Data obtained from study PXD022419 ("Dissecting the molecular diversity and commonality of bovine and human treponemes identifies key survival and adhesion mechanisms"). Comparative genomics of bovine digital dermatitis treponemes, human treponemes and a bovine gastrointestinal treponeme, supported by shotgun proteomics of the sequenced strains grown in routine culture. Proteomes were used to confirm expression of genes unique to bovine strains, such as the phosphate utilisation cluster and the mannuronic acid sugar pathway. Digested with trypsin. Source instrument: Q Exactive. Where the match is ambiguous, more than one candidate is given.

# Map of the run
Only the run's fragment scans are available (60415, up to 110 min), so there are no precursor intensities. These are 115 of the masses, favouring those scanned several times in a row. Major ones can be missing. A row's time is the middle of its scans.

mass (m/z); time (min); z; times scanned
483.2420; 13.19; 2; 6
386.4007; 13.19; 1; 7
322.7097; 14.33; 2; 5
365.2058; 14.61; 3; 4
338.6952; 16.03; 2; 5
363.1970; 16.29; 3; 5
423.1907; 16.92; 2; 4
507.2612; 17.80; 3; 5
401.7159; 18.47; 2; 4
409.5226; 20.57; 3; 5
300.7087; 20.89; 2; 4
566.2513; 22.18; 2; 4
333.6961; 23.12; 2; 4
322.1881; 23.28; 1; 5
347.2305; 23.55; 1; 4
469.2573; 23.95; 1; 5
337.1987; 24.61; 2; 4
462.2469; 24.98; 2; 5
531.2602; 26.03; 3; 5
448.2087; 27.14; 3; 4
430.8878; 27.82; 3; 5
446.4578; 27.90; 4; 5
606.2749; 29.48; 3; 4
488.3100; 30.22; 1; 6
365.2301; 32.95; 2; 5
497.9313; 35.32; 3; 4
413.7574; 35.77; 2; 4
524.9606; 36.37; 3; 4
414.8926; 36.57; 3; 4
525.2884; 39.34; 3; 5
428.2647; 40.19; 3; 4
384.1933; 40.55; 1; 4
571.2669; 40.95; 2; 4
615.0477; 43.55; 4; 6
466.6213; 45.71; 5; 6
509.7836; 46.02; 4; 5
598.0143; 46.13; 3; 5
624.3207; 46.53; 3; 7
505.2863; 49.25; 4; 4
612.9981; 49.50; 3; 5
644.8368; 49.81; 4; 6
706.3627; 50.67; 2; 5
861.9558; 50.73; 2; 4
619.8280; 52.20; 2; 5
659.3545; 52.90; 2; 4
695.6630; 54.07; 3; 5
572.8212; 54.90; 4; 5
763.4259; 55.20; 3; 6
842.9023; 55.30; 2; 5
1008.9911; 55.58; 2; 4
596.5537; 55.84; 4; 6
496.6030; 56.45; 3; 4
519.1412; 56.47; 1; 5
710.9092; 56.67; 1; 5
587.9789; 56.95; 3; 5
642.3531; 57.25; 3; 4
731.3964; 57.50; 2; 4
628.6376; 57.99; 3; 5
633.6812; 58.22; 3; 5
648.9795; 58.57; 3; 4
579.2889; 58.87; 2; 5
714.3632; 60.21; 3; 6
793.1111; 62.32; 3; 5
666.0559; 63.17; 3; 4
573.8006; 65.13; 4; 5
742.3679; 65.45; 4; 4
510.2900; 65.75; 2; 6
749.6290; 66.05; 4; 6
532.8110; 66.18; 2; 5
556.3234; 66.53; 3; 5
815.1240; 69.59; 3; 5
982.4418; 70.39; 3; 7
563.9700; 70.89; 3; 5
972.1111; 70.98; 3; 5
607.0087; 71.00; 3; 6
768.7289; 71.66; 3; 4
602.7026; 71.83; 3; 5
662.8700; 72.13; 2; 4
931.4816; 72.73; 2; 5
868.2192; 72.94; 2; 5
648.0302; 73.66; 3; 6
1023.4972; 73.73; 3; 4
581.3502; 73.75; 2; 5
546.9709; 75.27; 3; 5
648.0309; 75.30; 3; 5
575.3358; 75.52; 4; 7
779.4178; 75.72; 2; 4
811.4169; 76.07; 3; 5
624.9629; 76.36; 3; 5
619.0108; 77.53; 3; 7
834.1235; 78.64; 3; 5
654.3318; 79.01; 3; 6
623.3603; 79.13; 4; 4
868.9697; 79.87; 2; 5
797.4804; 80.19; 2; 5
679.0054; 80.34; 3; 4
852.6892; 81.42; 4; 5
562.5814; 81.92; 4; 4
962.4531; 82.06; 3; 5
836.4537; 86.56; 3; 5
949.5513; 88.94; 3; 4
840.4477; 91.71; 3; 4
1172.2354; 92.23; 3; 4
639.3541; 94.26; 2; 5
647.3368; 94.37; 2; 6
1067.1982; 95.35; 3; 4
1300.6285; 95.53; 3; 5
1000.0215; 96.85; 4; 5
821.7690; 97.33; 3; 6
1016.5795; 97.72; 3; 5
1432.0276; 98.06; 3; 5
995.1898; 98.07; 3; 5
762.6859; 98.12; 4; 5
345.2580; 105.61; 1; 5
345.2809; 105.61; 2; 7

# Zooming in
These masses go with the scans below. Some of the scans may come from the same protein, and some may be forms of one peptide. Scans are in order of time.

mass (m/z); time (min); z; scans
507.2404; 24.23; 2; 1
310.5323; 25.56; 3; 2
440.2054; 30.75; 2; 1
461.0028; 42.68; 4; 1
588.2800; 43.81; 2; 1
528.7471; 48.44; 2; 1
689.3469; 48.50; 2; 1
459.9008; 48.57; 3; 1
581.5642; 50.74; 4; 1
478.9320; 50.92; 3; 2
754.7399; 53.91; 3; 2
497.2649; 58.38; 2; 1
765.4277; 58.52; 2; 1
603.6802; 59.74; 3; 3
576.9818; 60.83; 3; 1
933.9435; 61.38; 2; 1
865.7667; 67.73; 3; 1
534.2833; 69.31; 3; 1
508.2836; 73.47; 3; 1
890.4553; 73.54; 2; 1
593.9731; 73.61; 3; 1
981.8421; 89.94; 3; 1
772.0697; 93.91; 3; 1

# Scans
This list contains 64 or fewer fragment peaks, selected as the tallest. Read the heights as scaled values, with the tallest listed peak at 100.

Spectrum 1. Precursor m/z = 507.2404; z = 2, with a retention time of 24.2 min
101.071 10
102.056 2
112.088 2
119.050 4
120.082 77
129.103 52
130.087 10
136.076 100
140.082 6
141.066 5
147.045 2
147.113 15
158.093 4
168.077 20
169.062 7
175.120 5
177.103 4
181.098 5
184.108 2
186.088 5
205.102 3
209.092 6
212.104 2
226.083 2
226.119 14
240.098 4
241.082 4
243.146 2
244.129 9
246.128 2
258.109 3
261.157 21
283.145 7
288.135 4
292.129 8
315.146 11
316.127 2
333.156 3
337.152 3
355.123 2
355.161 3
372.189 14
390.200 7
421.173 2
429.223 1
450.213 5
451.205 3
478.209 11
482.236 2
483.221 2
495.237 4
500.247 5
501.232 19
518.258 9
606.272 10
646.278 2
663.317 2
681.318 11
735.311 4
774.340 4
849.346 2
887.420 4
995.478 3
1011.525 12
Peptide matches:
1. QGFYQENK | almost certain, 99%
From: protein-glutamate O-methyltransferase (cheR, A0A0B7GS86, Treponema phagedenis)
Matched peaks:
| m/z | ion |
|---|---|
| 101.071 | a1 |
| 102.056 | imm(E) |
| 120.082 | imm(F) |
| 129.103 | y1-H2O |
| 130.087 | y1-NH3 |
| 136.076 | imm(Y) |
| 147.113 | y1 |
| 158.093 | a2 |
| 168.077 | b2-H2O |
| 169.062 | b2-NH3 |
| 186.088 | b2 |
| 240.098 | int(QE-H2O) |
| 243.146 | y2-H2O |
| 244.129 | y2-NH3 |
| 258.109 | int(QE) |
| 261.157 | y2 |
| 292.129 | int(YQ) |
| 315.146 | b3-H2O |
| 316.127 | b3-NH3 |
| 333.156 | b3 |
| 372.189 | y3-H2O |
| 390.200 | y3 |
| 421.173 | int(YQE) |
| 478.209 | b4-H2O |
| 500.247 | y4-H2O |
| 501.232 | y4-NH3 |
| 518.258 | y4 |
| 606.272 | b5-H2O |
| 663.317 | y5-H2O |
| 681.318 | y5 |
| 735.311 | b6-H2O |

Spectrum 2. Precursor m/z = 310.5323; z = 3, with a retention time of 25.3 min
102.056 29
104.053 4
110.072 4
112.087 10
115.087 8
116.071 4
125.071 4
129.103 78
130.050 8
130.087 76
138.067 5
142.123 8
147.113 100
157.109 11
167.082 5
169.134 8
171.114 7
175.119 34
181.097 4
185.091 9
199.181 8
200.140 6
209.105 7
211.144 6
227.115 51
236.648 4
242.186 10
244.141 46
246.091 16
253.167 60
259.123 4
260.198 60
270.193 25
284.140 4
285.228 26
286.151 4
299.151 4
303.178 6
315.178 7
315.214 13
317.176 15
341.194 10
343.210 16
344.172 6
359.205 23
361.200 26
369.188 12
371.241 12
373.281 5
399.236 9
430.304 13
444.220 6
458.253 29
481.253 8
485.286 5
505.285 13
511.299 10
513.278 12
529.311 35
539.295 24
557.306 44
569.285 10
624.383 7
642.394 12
Peptide matches:
1. LRETGILK | almost certain, 99%
From: protein-glutamate O-methyltransferase (cheR, A0A0B7GS86, Treponema phagedenis)
Matched peaks:
| m/z | ion |
|---|---|
| 102.056 | imm(E) |
| 112.087 | imm(R-NH3) |
| 129.103 | y1-H2O |
| 130.087 | y1-NH3 |
| 147.113 | y1 |
| 242.186 | y2-H2O |
| 253.167 | b2-NH3 |
| 260.198 | y2 |
| 270.193 | b2 |
| 371.241 | a3 |
| 373.281 | y3 |
| 399.236 | b3 |
| 430.304 | y4 |
| 444.220 | int(RETG) |
| 529.311 | a5 |
| 539.295 | b5-H2O |
| 557.306 | b5 |

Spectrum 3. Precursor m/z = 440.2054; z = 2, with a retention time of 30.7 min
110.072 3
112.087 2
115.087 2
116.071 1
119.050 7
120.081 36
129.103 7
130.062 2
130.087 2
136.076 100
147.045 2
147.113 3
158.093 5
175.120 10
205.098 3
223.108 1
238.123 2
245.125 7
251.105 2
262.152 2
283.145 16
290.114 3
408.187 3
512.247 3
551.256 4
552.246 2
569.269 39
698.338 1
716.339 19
Peptide matches:
1. YFGSYSR | almost certain, 99%
From: HAMP domain-containing protein (FUT82_09695, A0AAE6ITX7, Treponema phagedenis)
Matched peaks:
| m/z | ion |
|---|---|
| 112.087 | imm(R-NH3) |
| 120.081 | imm(F) |
| 136.076 | imm(Y) |
| 158.093 | y1-NH3 |
| 175.120 | y1 |
| 205.098 | int(FG) |
| 223.108 | int(SY-CO) |
| 245.125 | y2-NH3 |
| 251.105 | int(SY) |
| 262.152 | y2 |
| 283.145 | a2 |
| 408.187 | y3-NH3 |
| 512.247 | y4 |
| 551.256 | y5-H2O |
| 552.246 | y5-NH3 |
| 569.269 | y5 |
| 716.339 | y6 |

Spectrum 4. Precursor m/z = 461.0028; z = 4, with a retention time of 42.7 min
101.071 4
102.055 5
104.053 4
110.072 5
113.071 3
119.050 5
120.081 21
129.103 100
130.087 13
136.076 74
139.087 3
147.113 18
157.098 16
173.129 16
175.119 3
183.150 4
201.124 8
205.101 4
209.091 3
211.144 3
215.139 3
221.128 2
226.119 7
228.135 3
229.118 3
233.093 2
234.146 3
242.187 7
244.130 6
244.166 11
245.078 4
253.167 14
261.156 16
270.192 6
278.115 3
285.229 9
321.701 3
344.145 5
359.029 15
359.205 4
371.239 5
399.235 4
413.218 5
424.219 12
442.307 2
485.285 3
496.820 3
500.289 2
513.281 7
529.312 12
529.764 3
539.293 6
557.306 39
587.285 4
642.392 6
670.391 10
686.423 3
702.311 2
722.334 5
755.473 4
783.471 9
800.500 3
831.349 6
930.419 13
Against scan 2, the neutral mass is about 911.41 Da heavier. The peaks in common include that scan's b2, b3, b5 and y1.
Peptide matches:
1. LRETGILKVEDYYNK | almost certain, 99%
From: protein-glutamate O-methyltransferase (cheR, A0A0B7GS86, Treponema phagedenis)
Matched peaks:
| m/z | ion |
|---|---|
| 102.055 | imm(E) |
| 129.103 | y1-H2O |
| 130.087 | y1-NH3 |
| 136.076 | imm(Y) |
| 147.113 | y1 |
| 201.124 | int(VE-CO) |
| 229.118 | int(VE) |
| 242.187 | int(LK) |
| 244.130 | y2-NH3 |
| 245.078 | int(ED) |
| 253.167 | b2-NH3 |
| 261.156 | y2 |
| 270.192 | b2 |
| 278.115 | int(YN) |
| 344.145 | int(VED) |
| 371.239 | a3 |
| 399.235 | b3 |
| 424.219 | y3 |
| 496.820 | b9-H2O 2+ |
| 500.289 | b4 |
| 529.312 | a5 |
| 529.764 | y8 2+ |
| 539.293 | b5-H2O |
| 557.306 | b5 |
| 587.285 | y4 |
| 642.392 | a6 |
| 670.391 | b6 |
| 702.311 | y5 |
| 783.471 | b7 |
| 831.349 | y6 |
| 930.419 | y7 |

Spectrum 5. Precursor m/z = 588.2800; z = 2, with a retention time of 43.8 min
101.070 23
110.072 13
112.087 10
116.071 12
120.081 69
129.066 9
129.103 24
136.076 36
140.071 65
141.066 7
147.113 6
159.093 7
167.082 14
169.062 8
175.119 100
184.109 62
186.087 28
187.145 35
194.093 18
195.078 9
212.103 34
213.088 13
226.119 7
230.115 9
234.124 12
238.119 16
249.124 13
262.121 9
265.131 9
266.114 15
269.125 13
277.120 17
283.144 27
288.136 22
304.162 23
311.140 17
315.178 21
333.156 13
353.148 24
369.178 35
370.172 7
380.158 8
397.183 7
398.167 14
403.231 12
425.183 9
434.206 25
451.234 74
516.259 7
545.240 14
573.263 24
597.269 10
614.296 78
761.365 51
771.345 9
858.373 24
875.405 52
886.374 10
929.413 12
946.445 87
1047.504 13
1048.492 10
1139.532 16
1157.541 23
Peptide matches:
1. QTANFYFER | almost certain, 99%
From: HAMP domain-containing protein (FUT82_09695, A0AAE6ITX7, Treponema phagedenis)
Matched peaks:
| m/z | ion |
|---|---|
| 101.070 | a1 |
| 112.087 | imm(R-NH3) |
| 120.081 | imm(F) |
| 136.076 | imm(Y) |
| 175.119 | y1 |
| 186.087 | int(AN) |
| 212.103 | b2-H2O |
| 213.088 | b2-NH3 |
| 230.115 | b2 |
| 234.124 | int(NF-CO) |
| 249.124 | int(FE-CO) |
| 262.121 | int(NF) |
| 277.120 | int(FE) |
| 283.144 | b3-H2O |
| 304.162 | y2 |
| 311.140 | int(FY) |
| 333.156 | int(ANF) |
| 397.183 | b4-H2O |
| 398.167 | b4-NH3 |
| 425.183 | int(NFY) |
| 434.206 | y3-NH3 |
| 451.234 | y3 |
| 545.240 | b5-NH3 |
| 597.269 | y4-NH3 |
| 614.296 | y4 |
| 761.365 | y5 |
| 875.405 | y6 |
| 929.413 | y7-NH3 |
| 946.445 | y7 |
| 1047.504 | y8 |

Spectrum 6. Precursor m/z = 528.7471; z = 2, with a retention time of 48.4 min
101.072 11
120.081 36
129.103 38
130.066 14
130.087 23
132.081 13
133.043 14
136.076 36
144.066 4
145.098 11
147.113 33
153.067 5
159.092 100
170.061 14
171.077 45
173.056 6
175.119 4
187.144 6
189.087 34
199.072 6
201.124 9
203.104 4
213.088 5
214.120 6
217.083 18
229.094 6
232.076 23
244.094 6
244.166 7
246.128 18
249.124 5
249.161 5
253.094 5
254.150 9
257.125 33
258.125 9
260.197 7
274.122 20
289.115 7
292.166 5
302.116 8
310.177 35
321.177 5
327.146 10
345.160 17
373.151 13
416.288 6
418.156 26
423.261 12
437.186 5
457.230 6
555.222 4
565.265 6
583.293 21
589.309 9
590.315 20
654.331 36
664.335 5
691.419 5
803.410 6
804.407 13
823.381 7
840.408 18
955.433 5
Peptide matches:
1. TDWAC[Carbamidomethyl]LYK | almost certain, 99%
From: protein-glutamate O-methyltransferase (cheR, A0A0B7GS86, Treponema phagedenis)
Matched peaks:
| m/z | ion |
|---|---|
| 129.103 | y1-H2O |
| 130.087 | y1-NH3 |
| 133.043 | imm(C(cam)) |
| 136.076 | imm(Y) |
| 147.113 | y1 |
| 159.092 | imm(W) |
| 189.087 | a2 |
| 199.072 | b2-H2O |
| 217.083 | b2 |
| 232.076 | int(AC[Carbamidomethyl]) |
| 246.128 | int(C[Carbamidomethyl]L-CO) |
| 258.125 | int(WA) |
| 274.122 | int(C[Carbamidomethyl]L) |
| 292.166 | y2-H2O |
| 302.116 | int(DW) |
| 310.177 | y2 |
| 345.160 | int(AC[Carbamidomethyl]L) |
| 373.151 | int(DWA) |
| 418.156 | int(WAC[Carbamidomethyl]) |
| 423.261 | y3 |
| 437.186 | int(C[Carbamidomethyl]LY) |
| 583.293 | y4 |
| 654.331 | y5 |
| 823.381 | y6-NH3 |
| 840.408 | y6 |
| 955.433 | y7 |

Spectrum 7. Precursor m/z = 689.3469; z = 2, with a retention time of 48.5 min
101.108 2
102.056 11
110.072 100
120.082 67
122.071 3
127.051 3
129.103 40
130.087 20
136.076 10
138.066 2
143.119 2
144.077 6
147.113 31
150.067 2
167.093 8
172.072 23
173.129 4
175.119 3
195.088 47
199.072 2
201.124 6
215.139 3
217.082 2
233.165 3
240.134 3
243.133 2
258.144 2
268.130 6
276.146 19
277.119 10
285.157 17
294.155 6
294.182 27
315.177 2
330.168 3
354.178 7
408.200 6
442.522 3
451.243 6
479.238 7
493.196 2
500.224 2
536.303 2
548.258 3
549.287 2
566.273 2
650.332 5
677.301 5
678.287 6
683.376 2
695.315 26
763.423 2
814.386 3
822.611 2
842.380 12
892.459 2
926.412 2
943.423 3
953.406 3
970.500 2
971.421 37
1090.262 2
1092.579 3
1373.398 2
Peptide matches:
1. HGVNASEFEIFK | almost certain, 99%
From: HAMP domain-containing protein (FUT82_09695, A0AAE6ITX7, Treponema phagedenis)
Matched peaks:
| m/z | ion |
|---|---|
| 101.108 | imm(K) |
| 102.056 | imm(E) |
| 110.072 | imm(H) |
| 120.082 | imm(F) |
| 129.103 | y1-H2O |
| 130.087 | y1-NH3 |
| 147.113 | y1 |
| 167.093 | a2 |
| 195.088 | b2 |
| 199.072 | int(SE-H2O) |
| 215.139 | int(EI-CO) |
| 217.082 | int(SE) |
| 243.133 | int(EI) |
| 276.146 | b3-H2O |
| 277.119 | int(EF) |
| 294.155 | b3 |
| 294.182 | y2 |
| 408.200 | b4 |
| 451.243 | a5 |
| 479.238 | b5 |
| 493.196 | int(SEFE) |
| 536.303 | y4 |
| 548.258 | b6-H2O |
| 566.273 | b6 |
| 677.301 | b7-H2O |
| 678.287 | b7-NH3 |
| 683.376 | y5 |
| 695.315 | b7 |
| 814.386 | a8 |
| 842.380 | b8 |
| 943.423 | a9 |
| 953.406 | b9-H2O |
| 970.500 | y8 |
| 971.421 | b9 |
Apparently also in the isolation window: NGISIELTSSVEK/2 at m/z 688.87, with b2 172.072, b3 285.157, y5 549.287, y6 650.332, y7 763.423, y8 892.459, y10 1092.579

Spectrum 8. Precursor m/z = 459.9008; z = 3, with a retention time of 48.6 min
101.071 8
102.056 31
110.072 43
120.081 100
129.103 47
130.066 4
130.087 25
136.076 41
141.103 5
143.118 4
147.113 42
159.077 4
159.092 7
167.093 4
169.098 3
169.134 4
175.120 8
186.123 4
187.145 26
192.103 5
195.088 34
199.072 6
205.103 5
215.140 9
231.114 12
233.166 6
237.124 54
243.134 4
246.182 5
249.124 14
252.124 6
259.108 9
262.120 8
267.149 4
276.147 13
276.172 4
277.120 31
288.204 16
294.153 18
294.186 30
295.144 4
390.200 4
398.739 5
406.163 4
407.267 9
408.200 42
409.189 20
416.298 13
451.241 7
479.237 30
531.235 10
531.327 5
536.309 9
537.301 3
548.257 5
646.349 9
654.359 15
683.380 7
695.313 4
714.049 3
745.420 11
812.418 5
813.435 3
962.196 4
The same neutral mass as scan 7, in a different charge state and at about the same time. Shared peaks include that scan's b2, b4, b5, b7, y1, y2, y4 and y5.
Peptide matches:
1. HGVNASEFEIFK | almost certain, 99%
From: HAMP domain-containing protein (FUT82_09695, A0AAE6ITX7, Treponema phagedenis)
Matched peaks:
| m/z | ion |
|---|---|
| 102.056 | imm(E) |
| 110.072 | imm(H) |
| 120.081 | imm(F) |
| 129.103 | y1-H2O |
| 130.087 | y1-NH3 |
| 147.113 | y1 |
| 159.077 | int(AS) |
| 167.093 | a2 |
| 195.088 | b2 |
| 243.134 | int(EI) |
| 249.124 | int(EF-CO) |
| 259.108 | int(EF-H2O) |
| 276.147 | b3-H2O |
| 276.172 | y2-H2O |
| 277.120 | int(EF) |
| 294.186 | y2 |
| 390.200 | int(FEI) |
| 406.163 | int(EFE) |
| 407.267 | y3 |
| 408.200 | b4 |
| 451.241 | a5 |
| 479.237 | b5 |
| 536.309 | y4 |
| 548.257 | b6-H2O |
| 683.380 | y5 |
| 695.313 | b7 |
| 812.418 | y6 |
Apparently also in the isolation window: TLM[Oxidation]SWVDDIRK/3 at m/z 460.57, with b2 215.140, y3 416.298, y4 531.327, y5 646.349, y6 745.420

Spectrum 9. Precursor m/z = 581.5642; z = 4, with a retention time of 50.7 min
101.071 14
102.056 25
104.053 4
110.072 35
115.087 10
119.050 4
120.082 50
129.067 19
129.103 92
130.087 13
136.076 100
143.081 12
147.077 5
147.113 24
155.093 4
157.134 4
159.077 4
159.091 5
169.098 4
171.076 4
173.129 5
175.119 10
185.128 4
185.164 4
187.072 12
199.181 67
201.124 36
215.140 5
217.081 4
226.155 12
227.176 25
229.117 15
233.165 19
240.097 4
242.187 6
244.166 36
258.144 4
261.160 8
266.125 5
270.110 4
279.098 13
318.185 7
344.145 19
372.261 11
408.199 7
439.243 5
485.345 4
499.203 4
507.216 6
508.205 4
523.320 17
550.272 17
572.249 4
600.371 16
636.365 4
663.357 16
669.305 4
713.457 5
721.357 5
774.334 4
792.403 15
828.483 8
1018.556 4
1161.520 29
Peptide matches:
1. LLAAAAHQIEQGEYDIDLKPK | highly likely, 90%
From: HAMP domain-containing protein (FUT82_09695, A0AAE6ITX7, Treponema phagedenis)
Matched peaks:
| m/z | ion |
|---|---|
| 101.071 | imm(Q) |
| 102.056 | imm(E) |
| 110.072 | imm(H) |
| 129.103 | y1-H2O |
| 130.087 | y1-NH3 |
| 136.076 | imm(Y) |
| 147.113 | y1 |
| 199.181 | a2 |
| 226.155 | y2-H2O |
| 227.176 | b2 |
| 244.166 | y2 |
| 344.145 | int(DID) |
| 372.261 | y3 |
| 408.199 | int(AAHQ) |
| 485.345 | y4 |
| 600.371 | y5 |
| 713.457 | y6 |
| 828.483 | y7 |

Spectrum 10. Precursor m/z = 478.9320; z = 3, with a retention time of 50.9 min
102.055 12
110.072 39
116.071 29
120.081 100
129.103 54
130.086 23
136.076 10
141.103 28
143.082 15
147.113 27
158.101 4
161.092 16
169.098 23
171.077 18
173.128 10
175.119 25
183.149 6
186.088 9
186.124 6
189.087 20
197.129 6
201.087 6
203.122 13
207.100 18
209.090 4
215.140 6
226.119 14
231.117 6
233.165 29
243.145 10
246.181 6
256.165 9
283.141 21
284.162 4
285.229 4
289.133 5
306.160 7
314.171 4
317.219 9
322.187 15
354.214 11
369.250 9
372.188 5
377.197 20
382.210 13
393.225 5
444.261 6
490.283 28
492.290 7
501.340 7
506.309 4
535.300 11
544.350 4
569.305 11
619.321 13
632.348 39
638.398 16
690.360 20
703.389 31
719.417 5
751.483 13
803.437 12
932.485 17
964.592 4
Peptide matches:
1. FINKEIAELAMR | almost certain, 99%
From: HAMP domain-containing protein (FUT82_09695, A0AAE6ITX7, Treponema phagedenis)
Matched peaks:
| m/z | ion |
|---|---|
| 102.055 | imm(E) |
| 120.081 | imm(F) |
| 175.119 | y1 |
| 233.165 | a2 |
| 243.145 | b2-H2O |
| 289.133 | y2-NH3 |
| 306.160 | y2 |
| 314.171 | int(EIA) |
| 372.188 | int(NKE) |
| 377.197 | y3 |
| 393.225 | y7-H2O 2+ |
| 490.283 | y4 |
| 619.321 | y5 |
| 632.348 | b5 |
| 690.360 | y6 |
| 803.437 | y7 |
| 932.485 | y8 |
Apparently also in the isolation window: STIPANVLHAIAVK/3 at m/z 478.62, with y1 147.113, b2 189.087, y2 246.181, y3 317.219, y5 501.340, y6 638.398, y7 751.483, y9 964.592

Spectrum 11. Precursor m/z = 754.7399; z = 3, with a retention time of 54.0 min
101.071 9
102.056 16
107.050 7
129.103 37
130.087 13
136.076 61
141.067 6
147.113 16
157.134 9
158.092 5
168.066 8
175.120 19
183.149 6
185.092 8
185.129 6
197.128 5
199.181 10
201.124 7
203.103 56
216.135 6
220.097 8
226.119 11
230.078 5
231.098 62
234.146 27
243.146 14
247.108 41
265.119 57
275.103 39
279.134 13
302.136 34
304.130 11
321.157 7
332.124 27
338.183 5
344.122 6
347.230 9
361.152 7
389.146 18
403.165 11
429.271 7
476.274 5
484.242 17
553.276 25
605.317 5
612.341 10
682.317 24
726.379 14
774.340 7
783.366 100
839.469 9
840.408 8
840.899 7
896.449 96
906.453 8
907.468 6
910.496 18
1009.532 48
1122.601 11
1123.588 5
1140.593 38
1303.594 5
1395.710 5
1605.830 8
Peptide matches:
1. TEALNKPLGTDILITENTYR | almost certain, 99%
From: HAMP domain-containing protein (FUT82_09695, A0AAE6ITX7, Treponema phagedenis)
Matched peaks:
| m/z | ion |
|---|---|
| 102.056 | imm(E) |
| 136.076 | imm(Y) |
| 157.134 | int(AL-CO) |
| 158.092 | y1-NH3 |
| 175.120 | y1 |
| 185.129 | int(AL) |
| 203.103 | a2 |
| 231.098 | b2 |
| 243.146 | int(NK) |
| 247.108 | int(TY-H2O) |
| 265.119 | int(TY) |
| 302.136 | b3 |
| 321.157 | y2-NH3 |
| 338.183 | y2 |
| 484.242 | int(PLGTD) |
| 553.276 | y4 |
| 682.317 | y5 |
| 783.366 | y6 |
| 896.449 | y7 |
| 1009.532 | y8 |
| 1140.593 | b11 |
| 1395.710 | y12 |

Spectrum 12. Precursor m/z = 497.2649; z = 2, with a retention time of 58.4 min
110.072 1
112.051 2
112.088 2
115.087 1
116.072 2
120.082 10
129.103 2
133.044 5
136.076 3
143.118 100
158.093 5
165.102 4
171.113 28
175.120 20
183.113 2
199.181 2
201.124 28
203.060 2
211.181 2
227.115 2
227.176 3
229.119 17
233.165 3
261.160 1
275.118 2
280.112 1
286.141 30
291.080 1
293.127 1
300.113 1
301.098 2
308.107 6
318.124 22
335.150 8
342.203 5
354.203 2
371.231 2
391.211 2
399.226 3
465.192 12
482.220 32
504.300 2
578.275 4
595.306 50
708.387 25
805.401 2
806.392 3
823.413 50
Peptide matches:
1. GIDILFC[Carbamidomethyl]R | almost certain, 99%
From: protein-glutamate O-methyltransferase (cheR, A0A0B7GS86, Treponema phagedenis)
Matched peaks:
| m/z | ion |
|---|---|
| 112.088 | imm(R-NH3) |
| 120.082 | imm(F) |
| 133.044 | imm(C(cam)) |
| 143.118 | a2 |
| 158.093 | y1-NH3 |
| 171.113 | b2 |
| 175.120 | y1 |
| 199.181 | int(IL-CO) |
| 201.124 | int(ID-CO) |
| 227.176 | int(IL) |
| 229.119 | int(ID) |
| 233.165 | int(LF-CO) |
| 261.160 | int(LF) |
| 280.112 | int(FC[Carbamidomethyl]-CO) |
| 286.141 | b3 |
| 308.107 | int(FC[Carbamidomethyl]) |
| 318.124 | y2-NH3 |
| 335.150 | y2 |
| 342.203 | int(IDI) |
| 371.231 | a4 |
| 399.226 | b4 |
| 465.192 | y3-NH3 |
| 482.220 | y3 |
| 578.275 | y4-NH3 |
| 595.306 | y4 |
| 708.387 | y5 |
| 805.401 | y6-H2O |
| 806.392 | y6-NH3 |
| 823.413 | y6 |

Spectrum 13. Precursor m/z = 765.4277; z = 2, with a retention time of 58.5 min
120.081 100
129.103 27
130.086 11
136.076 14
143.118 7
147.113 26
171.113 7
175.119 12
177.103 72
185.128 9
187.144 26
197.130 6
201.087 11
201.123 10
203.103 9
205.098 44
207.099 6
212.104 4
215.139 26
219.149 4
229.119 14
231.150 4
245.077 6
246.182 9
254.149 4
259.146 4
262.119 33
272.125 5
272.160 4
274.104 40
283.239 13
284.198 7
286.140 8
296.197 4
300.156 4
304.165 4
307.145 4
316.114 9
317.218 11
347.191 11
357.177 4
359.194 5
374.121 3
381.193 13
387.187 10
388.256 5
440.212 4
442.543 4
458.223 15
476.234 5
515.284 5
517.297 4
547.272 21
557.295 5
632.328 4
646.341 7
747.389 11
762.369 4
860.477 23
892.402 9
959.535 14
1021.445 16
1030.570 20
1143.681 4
Peptide matches:
1. ITGDLAVLTVAEAEK | almost certain, 99%
From: HAMP domain-containing protein (FUT82_09695, A0AAE6ITX7, Treponema phagedenis)
Matched peaks:
| m/z | ion |
|---|---|
| 129.103 | y1-H2O |
| 130.086 | y1-NH3 |
| 147.113 | y1 |
| 187.144 | a2 |
| 197.130 | b2-H2O |
| 215.139 | b2 |
| 254.149 | b3-H2O |
| 272.125 | int(AEA) |
| 272.160 | b3 |
| 274.104 | int(TGD) |
| 284.198 | int(LAV) |
| 286.140 | int(GDL) |
| 300.156 | int(DLA) |
| 347.191 | y3 |
| 357.177 | int(GDLA) |
| 359.194 | a4 |
| 387.187 | b4 |
| 458.223 | y4-H2O |
| 476.234 | y4 |
| 547.272 | y5 |
| 646.341 | y6 |
| 747.389 | y7 |
| 860.477 | y8 |
| 959.535 | y9 |
| 1030.570 | y10 |
Apparently also in the isolation window: GFGFVEMEDEAAVK/2 at m/z 764.86, with b2 205.098, y2 246.182, b3 262.119, y3 317.218, y4 388.256, y5 517.297, y6 632.328, y8 892.402, y9 1021.445

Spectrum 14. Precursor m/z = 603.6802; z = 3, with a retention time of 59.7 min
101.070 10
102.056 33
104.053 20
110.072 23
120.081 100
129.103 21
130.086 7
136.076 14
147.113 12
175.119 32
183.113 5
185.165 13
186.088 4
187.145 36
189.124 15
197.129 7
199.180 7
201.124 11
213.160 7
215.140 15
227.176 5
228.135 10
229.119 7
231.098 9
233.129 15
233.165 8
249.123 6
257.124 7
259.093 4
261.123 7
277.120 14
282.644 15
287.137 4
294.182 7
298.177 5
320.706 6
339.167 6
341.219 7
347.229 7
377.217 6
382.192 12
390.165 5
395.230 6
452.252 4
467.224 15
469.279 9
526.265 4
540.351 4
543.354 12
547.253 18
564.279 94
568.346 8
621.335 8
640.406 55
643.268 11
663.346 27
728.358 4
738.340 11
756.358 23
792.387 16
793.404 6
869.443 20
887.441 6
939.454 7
Peptide matches:
1. LVQGAVLVEEMPPVTVK | almost certain, 99%
From: HAMP domain-containing protein (FUT82_09695, A0AAE6ITX7, Treponema phagedenis)
Matched peaks:
| m/z | ion |
|---|---|
| 101.070 | imm(Q) |
| 102.056 | imm(E) |
| 104.053 | imm(M) |
| 129.103 | y1-H2O |
| 130.086 | y1-NH3 |
| 147.113 | y1 |
| 185.165 | a2 |
| 213.160 | b2 |
| 215.140 | y4-NH3 2+ |
| 228.135 | int(GAV) |
| 257.124 | int(QGA) |
| 294.182 | int(PPV) |
| 298.177 | int(PVT) |
| 320.706 | y6 2+ |
| 341.219 | b3 |
| 347.229 | y3 |
| 377.217 | y7-H2O 2+ |
| 395.230 | int(PPVT) |
| 452.252 | b5-NH3 |
| 469.279 | b5 |
| 540.351 | a6 |
| 543.354 | y5 |
| 568.346 | b6 |
| 640.406 | y6 |
Apparently also in the isolation window: MLHC[Carbamidomethyl]TLLFEVPYER/3 at m/z 603.30, with y1 175.119, b3 382.192, y3 467.224, y4 564.279, b5 643.268, y5 663.346, b6 756.358, y6 792.387, b7 869.443, y7 939.454

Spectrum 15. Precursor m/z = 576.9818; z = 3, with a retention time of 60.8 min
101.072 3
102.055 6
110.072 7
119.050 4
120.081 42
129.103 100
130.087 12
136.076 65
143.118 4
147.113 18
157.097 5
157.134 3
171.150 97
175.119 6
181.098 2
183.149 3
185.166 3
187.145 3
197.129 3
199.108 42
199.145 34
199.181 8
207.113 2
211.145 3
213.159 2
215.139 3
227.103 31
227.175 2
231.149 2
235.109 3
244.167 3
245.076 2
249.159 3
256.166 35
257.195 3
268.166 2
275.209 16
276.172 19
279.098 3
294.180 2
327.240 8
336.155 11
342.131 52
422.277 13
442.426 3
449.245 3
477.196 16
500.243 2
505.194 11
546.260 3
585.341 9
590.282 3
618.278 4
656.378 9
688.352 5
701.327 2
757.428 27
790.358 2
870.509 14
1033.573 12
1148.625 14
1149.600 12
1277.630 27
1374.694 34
Peptide matches:
1. VVGVPEDYLTAYFKK | almost certain, 99%
From: protein-glutamate O-methyltransferase (cheR, A0A0B7GS86, Treponema phagedenis)
Matched peaks:
| m/z | ion |
|---|---|
| 102.055 | imm(E) |
| 120.081 | imm(F) |
| 129.103 | y1-H2O |
| 130.087 | y1-NH3 |
| 136.076 | imm(Y) |
| 147.113 | y1 |
| 157.097 | int(VG) |
| 171.150 | a2 |
| 187.145 | int(LT-CO) |
| 197.129 | int(VP) |
| 199.108 | int(PE-CO) |
| 199.145 | b2 |
| 207.113 | int(AY-CO) |
| 215.139 | int(LT) |
| 227.103 | int(PE) |
| 235.109 | int(AY) |
| 245.076 | int(ED) |
| 256.166 | b3 |
| 257.195 | y2-H2O |
| 275.209 | y2 |
| 276.172 | int(FK) |
| 279.098 | int(DY) |
| 336.155 | int(TAY) |
| 342.131 | int(PED) |
| 422.277 | y3 |
| 505.194 | int(PEDY) |
| 585.341 | y4 |
| 618.278 | int(PEDYL) |
| 656.378 | y5 |
| 757.428 | y6 |
| 870.509 | y7 |
| 1033.573 | y8 |
| 1374.694 | y11 |

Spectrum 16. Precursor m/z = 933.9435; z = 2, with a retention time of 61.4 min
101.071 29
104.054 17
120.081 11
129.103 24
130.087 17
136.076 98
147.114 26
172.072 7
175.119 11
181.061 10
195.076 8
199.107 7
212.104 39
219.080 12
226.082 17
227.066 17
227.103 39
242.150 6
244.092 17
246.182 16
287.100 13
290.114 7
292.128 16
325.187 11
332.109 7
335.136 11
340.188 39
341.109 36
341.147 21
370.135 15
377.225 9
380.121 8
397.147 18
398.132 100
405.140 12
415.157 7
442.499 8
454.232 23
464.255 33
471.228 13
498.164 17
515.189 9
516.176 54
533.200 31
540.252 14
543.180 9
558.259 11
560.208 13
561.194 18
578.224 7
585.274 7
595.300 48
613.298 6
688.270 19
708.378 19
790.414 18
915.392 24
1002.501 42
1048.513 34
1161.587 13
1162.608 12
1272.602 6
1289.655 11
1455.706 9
Peptide matches:
1. QDNGYQINPEIMSMVK | almost certain, 99%
From: protein-glutamate O-methyltransferase (cheR, A0A0B7GS86, Treponema phagedenis)
Matched peaks:
| m/z | ion |
|---|---|
| 101.071 | a1 |
| 104.054 | imm(M) |
| 129.103 | y1-H2O |
| 130.087 | y1-NH3 |
| 136.076 | imm(Y) |
| 147.114 | y1 |
| 172.072 | int(NG) |
| 199.107 | int(PE-CO) |
| 212.104 | int(NP) |
| 219.080 | int(MS) |
| 226.082 | b2-H2O |
| 227.066 | b2-NH3 |
| 227.103 | int(PE) |
| 242.150 | int(QI) |
| 244.092 | b2 |
| 246.182 | y2 |
| 287.100 | int(DNG) |
| 292.128 | int(YQ) |
| 325.187 | int(INP) |
| 335.136 | int(NGY) |
| 340.188 | int(PEI) |
| 341.109 | b3-NH3 |
| 341.147 | int(NPE) |
| 377.225 | y3 |
| 397.147 | b4-H2O |
| 398.132 | b4-NH3 |
| 415.157 | b4 |
| 454.232 | int(INPE) |
| 464.255 | y4 |
| 471.228 | int(PEIM) |
| 558.259 | int(PEIMS) |
| 560.208 | b5-H2O |
| 561.194 | b5-NH3 |
| 578.224 | b5 |
| 595.300 | y5 |
| 688.270 | b6-H2O |
| 708.378 | y6 |
| 915.392 | b8-H2O |
| 1048.513 | y9 |
| 1161.587 | y10 |
| 1272.602 | b11 |
| 1289.655 | y11 |

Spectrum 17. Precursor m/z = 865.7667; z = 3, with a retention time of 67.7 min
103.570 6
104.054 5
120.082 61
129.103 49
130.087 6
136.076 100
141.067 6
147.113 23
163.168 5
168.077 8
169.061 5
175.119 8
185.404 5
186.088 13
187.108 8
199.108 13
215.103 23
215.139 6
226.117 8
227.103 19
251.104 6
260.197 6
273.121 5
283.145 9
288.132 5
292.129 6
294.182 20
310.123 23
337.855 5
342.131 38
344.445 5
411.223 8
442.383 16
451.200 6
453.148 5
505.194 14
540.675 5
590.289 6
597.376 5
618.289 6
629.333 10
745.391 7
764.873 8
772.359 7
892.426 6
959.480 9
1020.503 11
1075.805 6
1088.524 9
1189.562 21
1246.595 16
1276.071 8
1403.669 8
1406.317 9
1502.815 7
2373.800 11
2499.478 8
Peptide matches:
1. QGFYQENKVVGVPEDYLTAYFK | highly likely, 90%
From: protein-glutamate O-methyltransferase (cheR, A0A0B7GS86, Treponema phagedenis)
Matched peaks:
| m/z | ion |
|---|---|
| 120.082 | imm(F) |
| 129.103 | y1-H2O |
| 130.087 | y1-NH3 |
| 136.076 | imm(Y) |
| 147.113 | y1 |
| 168.077 | b2-H2O |
| 169.061 | b2-NH3 |
| 186.088 | b2 |
| 294.182 | y2 |
| 342.131 | int(PED) |
| 505.194 | int(PEDY) |
| 629.333 | y5 |
| 1020.503 | y8 |
| 1246.595 | y10 |

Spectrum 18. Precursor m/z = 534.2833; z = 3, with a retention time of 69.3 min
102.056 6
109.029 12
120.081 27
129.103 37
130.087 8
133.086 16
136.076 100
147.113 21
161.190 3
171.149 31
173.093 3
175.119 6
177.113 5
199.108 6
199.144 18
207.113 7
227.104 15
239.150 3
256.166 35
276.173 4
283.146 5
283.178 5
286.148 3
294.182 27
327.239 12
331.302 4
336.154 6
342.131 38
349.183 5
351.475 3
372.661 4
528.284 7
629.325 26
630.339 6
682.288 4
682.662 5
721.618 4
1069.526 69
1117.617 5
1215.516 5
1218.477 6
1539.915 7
Relative to scan 15, the neutral mass is about 128.10 Da lighter. Recurring here: that scan's b2, b3 and y1. Shifted by that mass: that scan's y3 to 294.182 (y2 here), y5 to 528.284 (y4 here), y6 to 629.325 (y5 here).
Peptide matches:
1. VVGVPEDYLTAYFK | highly likely, 90%
From: protein-glutamate O-methyltransferase (cheR, A0A0B7GS86, Treponema phagedenis)
Matched peaks:
| m/z | ion |
|---|---|
| 102.056 | imm(E) |
| 120.081 | imm(F) |
| 129.103 | y1-H2O |
| 130.087 | y1-NH3 |
| 136.076 | imm(Y) |
| 147.113 | y1 |
| 171.149 | a2 |
| 173.093 | int(TA) |
| 199.108 | int(PE-CO) |
| 199.144 | b2 |
| 227.104 | int(PE) |
| 256.166 | b3 |
| 276.173 | y2-H2O |
| 294.182 | y2 |
| 336.154 | int(TAY) |
| 342.131 | int(PED) |
| 528.284 | y4 |
| 629.325 | y5 |

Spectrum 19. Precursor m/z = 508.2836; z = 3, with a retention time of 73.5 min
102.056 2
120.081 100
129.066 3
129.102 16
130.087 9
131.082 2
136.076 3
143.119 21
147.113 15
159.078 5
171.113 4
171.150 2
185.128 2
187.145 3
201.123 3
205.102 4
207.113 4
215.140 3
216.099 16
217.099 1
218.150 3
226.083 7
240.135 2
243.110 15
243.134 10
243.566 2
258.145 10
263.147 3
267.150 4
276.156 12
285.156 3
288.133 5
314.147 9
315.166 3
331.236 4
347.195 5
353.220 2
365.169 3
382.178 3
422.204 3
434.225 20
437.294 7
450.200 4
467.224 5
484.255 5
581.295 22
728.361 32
Peptide matches:
1. GLNQALVVFFSAEK | almost certain, 99%
From: HAMP domain-containing protein (FUT82_09695, A0AAE6ITX7, Treponema phagedenis)
Matched peaks:
| m/z | ion |
|---|---|
| 102.056 | imm(E) |
| 120.081 | imm(F) |
| 129.102 | y1-H2O |
| 130.087 | y1-NH3 |
| 131.082 | int(SA-CO) |
| 143.119 | a2 |
| 147.113 | y1 |
| 159.078 | int(SA) |
| 171.113 | b2 |
| 185.128 | int(AL) |
| 243.110 | int(NQ) |
| 258.145 | y2-H2O |
| 276.156 | y2 |
| 285.156 | b3 |
| 314.147 | int(NQA) |
| 347.195 | y3 |
| 382.178 | int(FFS) |
| 434.225 | y4 |
| 467.224 | b5-NH3 |
| 484.255 | b5 |
| 581.295 | y5 |
| 728.361 | y6 |

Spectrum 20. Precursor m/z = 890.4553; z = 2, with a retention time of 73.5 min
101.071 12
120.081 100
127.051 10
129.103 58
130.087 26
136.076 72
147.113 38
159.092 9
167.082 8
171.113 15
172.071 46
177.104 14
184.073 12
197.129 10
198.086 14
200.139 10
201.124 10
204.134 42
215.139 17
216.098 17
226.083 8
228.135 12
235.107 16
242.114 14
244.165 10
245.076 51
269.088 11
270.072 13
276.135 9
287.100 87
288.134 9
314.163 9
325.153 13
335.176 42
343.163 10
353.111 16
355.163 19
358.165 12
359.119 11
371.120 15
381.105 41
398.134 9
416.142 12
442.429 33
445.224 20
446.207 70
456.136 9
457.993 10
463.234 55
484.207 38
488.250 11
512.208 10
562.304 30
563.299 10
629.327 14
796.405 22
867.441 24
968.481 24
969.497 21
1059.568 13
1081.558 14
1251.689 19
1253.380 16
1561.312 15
Peptide matches:
1. GNDEIGLLTASFVQMGK | almost certain, 99%
From: HAMP domain-containing protein (FUT82_09695, A0AAE6ITX7, Treponema phagedenis)
Matched peaks:
| m/z | ion |
|---|---|
| 101.071 | imm(Q) |
| 120.081 | imm(F) |
| 129.103 | y1-H2O |
| 130.087 | y1-NH3 |
| 147.113 | y1 |
| 171.113 | int(IG) |
| 172.071 | b2 |
| 197.129 | int(LT-H2O) |
| 200.139 | int(VQ-CO) |
| 204.134 | y2 |
| 215.139 | int(LT) |
| 228.135 | int(VQ) |
| 235.107 | int(SF) |
| 245.076 | int(DE) |
| 269.088 | b3-H2O |
| 270.072 | b3-NH3 |
| 287.100 | b3 |
| 335.176 | y3 |
| 359.119 | int(NDE) |
| 398.134 | b4-H2O |
| 416.142 | b4 |
| 445.224 | y4-H2O |
| 446.207 | y4-NH3 |
| 463.234 | y4 |
| 562.304 | y5 |
| 796.405 | y7 |
| 867.441 | y8 |
| 968.481 | y9 |
| 1251.689 | y12 |

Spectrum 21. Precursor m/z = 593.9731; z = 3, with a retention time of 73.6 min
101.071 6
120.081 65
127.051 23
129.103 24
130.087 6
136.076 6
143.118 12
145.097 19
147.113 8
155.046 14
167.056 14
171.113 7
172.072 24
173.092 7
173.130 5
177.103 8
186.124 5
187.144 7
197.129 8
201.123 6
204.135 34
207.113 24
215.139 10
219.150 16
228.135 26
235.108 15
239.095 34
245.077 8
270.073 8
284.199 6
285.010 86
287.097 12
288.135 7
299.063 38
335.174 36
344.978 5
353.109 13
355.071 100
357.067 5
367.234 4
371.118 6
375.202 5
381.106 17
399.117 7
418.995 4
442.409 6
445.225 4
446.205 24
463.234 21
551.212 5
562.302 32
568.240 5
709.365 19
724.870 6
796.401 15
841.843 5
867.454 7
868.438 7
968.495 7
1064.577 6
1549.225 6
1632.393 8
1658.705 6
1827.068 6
The same neutral mass as scan 20, at another charge and at about the same time. Shared peaks include that scan's b3, y1, y2, y3, y4, y5, y7 and y9.
Peptide matches:
1. GNDEIGLLTASFVQMGK | almost certain, 99%
From: HAMP domain-containing protein (FUT82_09695, A0AAE6ITX7, Treponema phagedenis)
Matched peaks:
| m/z | ion |
|---|---|
| 101.071 | imm(Q) |
| 120.081 | imm(F) |
| 129.103 | y1-H2O |
| 130.087 | y1-NH3 |
| 147.113 | y1 |
| 155.046 | b2-NH3 |
| 172.072 | b2 |
| 186.124 | y2-H2O |
| 204.135 | y2 |
| 270.073 | b3-NH3 |
| 284.199 | int(IGL) |
| 287.097 | b3 |
| 335.174 | y3 |
| 375.202 | int(FVQ) |
| 399.117 | b4-NH3 |
| 445.225 | y4-H2O |
| 446.205 | y4-NH3 |
| 463.234 | y4 |
| 562.302 | y5 |
| 568.240 | b6-H2O |
| 709.365 | y6 |
| 796.401 | y7 |
| 968.495 | y9 |

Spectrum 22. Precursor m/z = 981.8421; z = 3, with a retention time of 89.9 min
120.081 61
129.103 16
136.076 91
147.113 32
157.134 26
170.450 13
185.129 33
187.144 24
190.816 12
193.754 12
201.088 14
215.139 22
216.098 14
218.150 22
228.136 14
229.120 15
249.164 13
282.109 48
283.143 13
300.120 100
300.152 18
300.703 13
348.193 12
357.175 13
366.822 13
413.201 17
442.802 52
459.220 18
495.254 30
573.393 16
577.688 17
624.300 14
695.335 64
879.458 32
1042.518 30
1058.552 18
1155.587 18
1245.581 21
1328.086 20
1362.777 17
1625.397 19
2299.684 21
Peptide matches:
1. AIDSFTQTLVSNPSDLVLYALAENYAK | highly likely, 90%
From: Tetratricopeptide repeat protein (FUT82_13310, A0A0B7GUG2, Treponema phagedenis)
Matched peaks:
| m/z | ion |
|---|---|
| 120.081 | imm(F) |
| 129.103 | y1-H2O |
| 136.076 | imm(Y) |
| 147.113 | y1 |
| 157.134 | a2 |
| 185.129 | b2 |
| 187.144 | int(TL-CO) |
| 201.088 | int(AE) |
| 215.139 | int(TL) |
| 218.150 | y2 |
| 229.120 | int(ID) |
| 282.109 | int(PSD-H2O) |
| 300.120 | int(PSD) |
| 300.152 | b3 |
| 348.193 | int(LYA) |
| 413.201 | int(PSDL) |
| 495.254 | y4 |
| 624.300 | y5 |
| 695.335 | y6 |
| 879.458 | y8 |
| 1042.518 | y9 |
| 1058.552 | b10-H2O |

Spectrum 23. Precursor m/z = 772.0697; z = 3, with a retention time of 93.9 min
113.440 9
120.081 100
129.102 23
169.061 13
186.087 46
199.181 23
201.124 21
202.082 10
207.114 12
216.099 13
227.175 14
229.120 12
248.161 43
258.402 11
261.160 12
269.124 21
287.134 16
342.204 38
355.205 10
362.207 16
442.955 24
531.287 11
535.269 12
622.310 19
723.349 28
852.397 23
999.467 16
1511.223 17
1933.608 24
Peptide matches:
1. ANTFLLLDILNSFETSSAETK | highly likely, 90%
From: HAMP domain-containing protein (FUT82_09695, A0AAE6ITX7, Treponema phagedenis)
Matched peaks:
| m/z | ion |
|---|---|
| 120.081 | imm(F) |
| 129.102 | y1-H2O |
| 169.061 | b2-NH3 |
| 186.087 | b2 |
| 199.181 | int(LL-CO) |
| 201.124 | int(LD-CO) |
| 202.082 | int(NS) |
| 216.099 | int(NT) |
| 227.175 | int(LL) |
| 229.120 | int(LD) |
| 248.161 | y2 |
| 261.160 | int(FL) |
| 269.124 | b3-H2O |
| 287.134 | b3 |
| 342.204 | int(LLD) |
| 362.207 | int(TFL) |
| 535.269 | y5 |
| 622.310 | y6 |
| 723.349 | y7 |
| 852.397 | y8 |
| 999.467 | y9 |

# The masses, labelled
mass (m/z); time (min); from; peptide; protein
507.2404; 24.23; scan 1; QGFYQENK; cheR
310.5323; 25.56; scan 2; LRETGILK; cheR
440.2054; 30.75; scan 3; YFGSYSR; HAMP domain-containing protein (A0AAE6ITX7)
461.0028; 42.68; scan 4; LRETGILKVEDYYNK; cheR
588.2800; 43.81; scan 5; QTANFYFER; HAMP domain-containing protein (A0AAE6ITX7)
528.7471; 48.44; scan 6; TDWAC[Carbamidomethyl]LYK; cheR
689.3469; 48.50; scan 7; HGVNASEFEIFK; HAMP domain-containing protein (A0AAE6ITX7)
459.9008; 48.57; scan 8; HGVNASEFEIFK; HAMP domain-containing protein (A0AAE6ITX7)
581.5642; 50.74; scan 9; LLAAAAHQIEQGEYDIDLKPK; HAMP domain-containing protein (A0AAE6ITX7)
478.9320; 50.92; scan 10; FINKEIAELAMR; HAMP domain-containing protein (A0AAE6ITX7)
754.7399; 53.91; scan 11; TEALNKPLGTDILITENTYR; HAMP domain-containing protein (A0AAE6ITX7)
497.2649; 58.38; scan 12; GIDILFC[Carbamidomethyl]R; cheR
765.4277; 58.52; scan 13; ITGDLAVLTVAEAEK; HAMP domain-containing protein (A0AAE6ITX7)
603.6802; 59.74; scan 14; LVQGAVLVEEMPPVTVK; HAMP domain-containing protein (A0AAE6ITX7)
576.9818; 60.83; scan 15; VVGVPEDYLTAYFKK; cheR
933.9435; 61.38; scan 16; QDNGYQINPEIMSMVK; cheR
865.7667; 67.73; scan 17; QGFYQENKVVGVPEDYLTAYFK; cheR
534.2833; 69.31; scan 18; VVGVPEDYLTAYFK; cheR
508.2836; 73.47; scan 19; GLNQALVVFFSAEK; HAMP domain-containing protein (A0AAE6ITX7)
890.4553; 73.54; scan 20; GNDEIGLLTASFVQMGK; HAMP domain-containing protein (A0AAE6ITX7)
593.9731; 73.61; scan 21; GNDEIGLLTASFVQMGK; HAMP domain-containing protein (A0AAE6ITX7)
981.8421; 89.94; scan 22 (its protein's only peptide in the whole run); AIDSFTQTLVSNPSDLVLYALAENYAK; Tetratricopeptide repeat protein (A0A0B7GUG2) (rests on one peptide)
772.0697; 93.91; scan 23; ANTFLLLDILNSFETSSAETK; HAMP domain-containing protein (A0AAE6ITX7)

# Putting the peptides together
- Scans 1, 2, 4, 6, 12, 15, 16, 17 and 18: 9 peptides of protein-glutamate O-methyltransferase (cheR, A0A0B7GS86, Treponema phagedenis). These scans cover residues 40-54, 153-191, 205-212 and 260-267 of its 270 residues.
- Scans 3, 5, 7, 8, 9, 10, 11, 13, 14, 19, 20, 21 and 23: 11 peptides of HAMP domain-containing protein (FUT82_09695, A0AAE6ITX7, Treponema phagedenis). These scans cover residues 76-105, 186-199, 232-243, 264-285, 325-362, 377-388 and 535-571 of its 632 residues.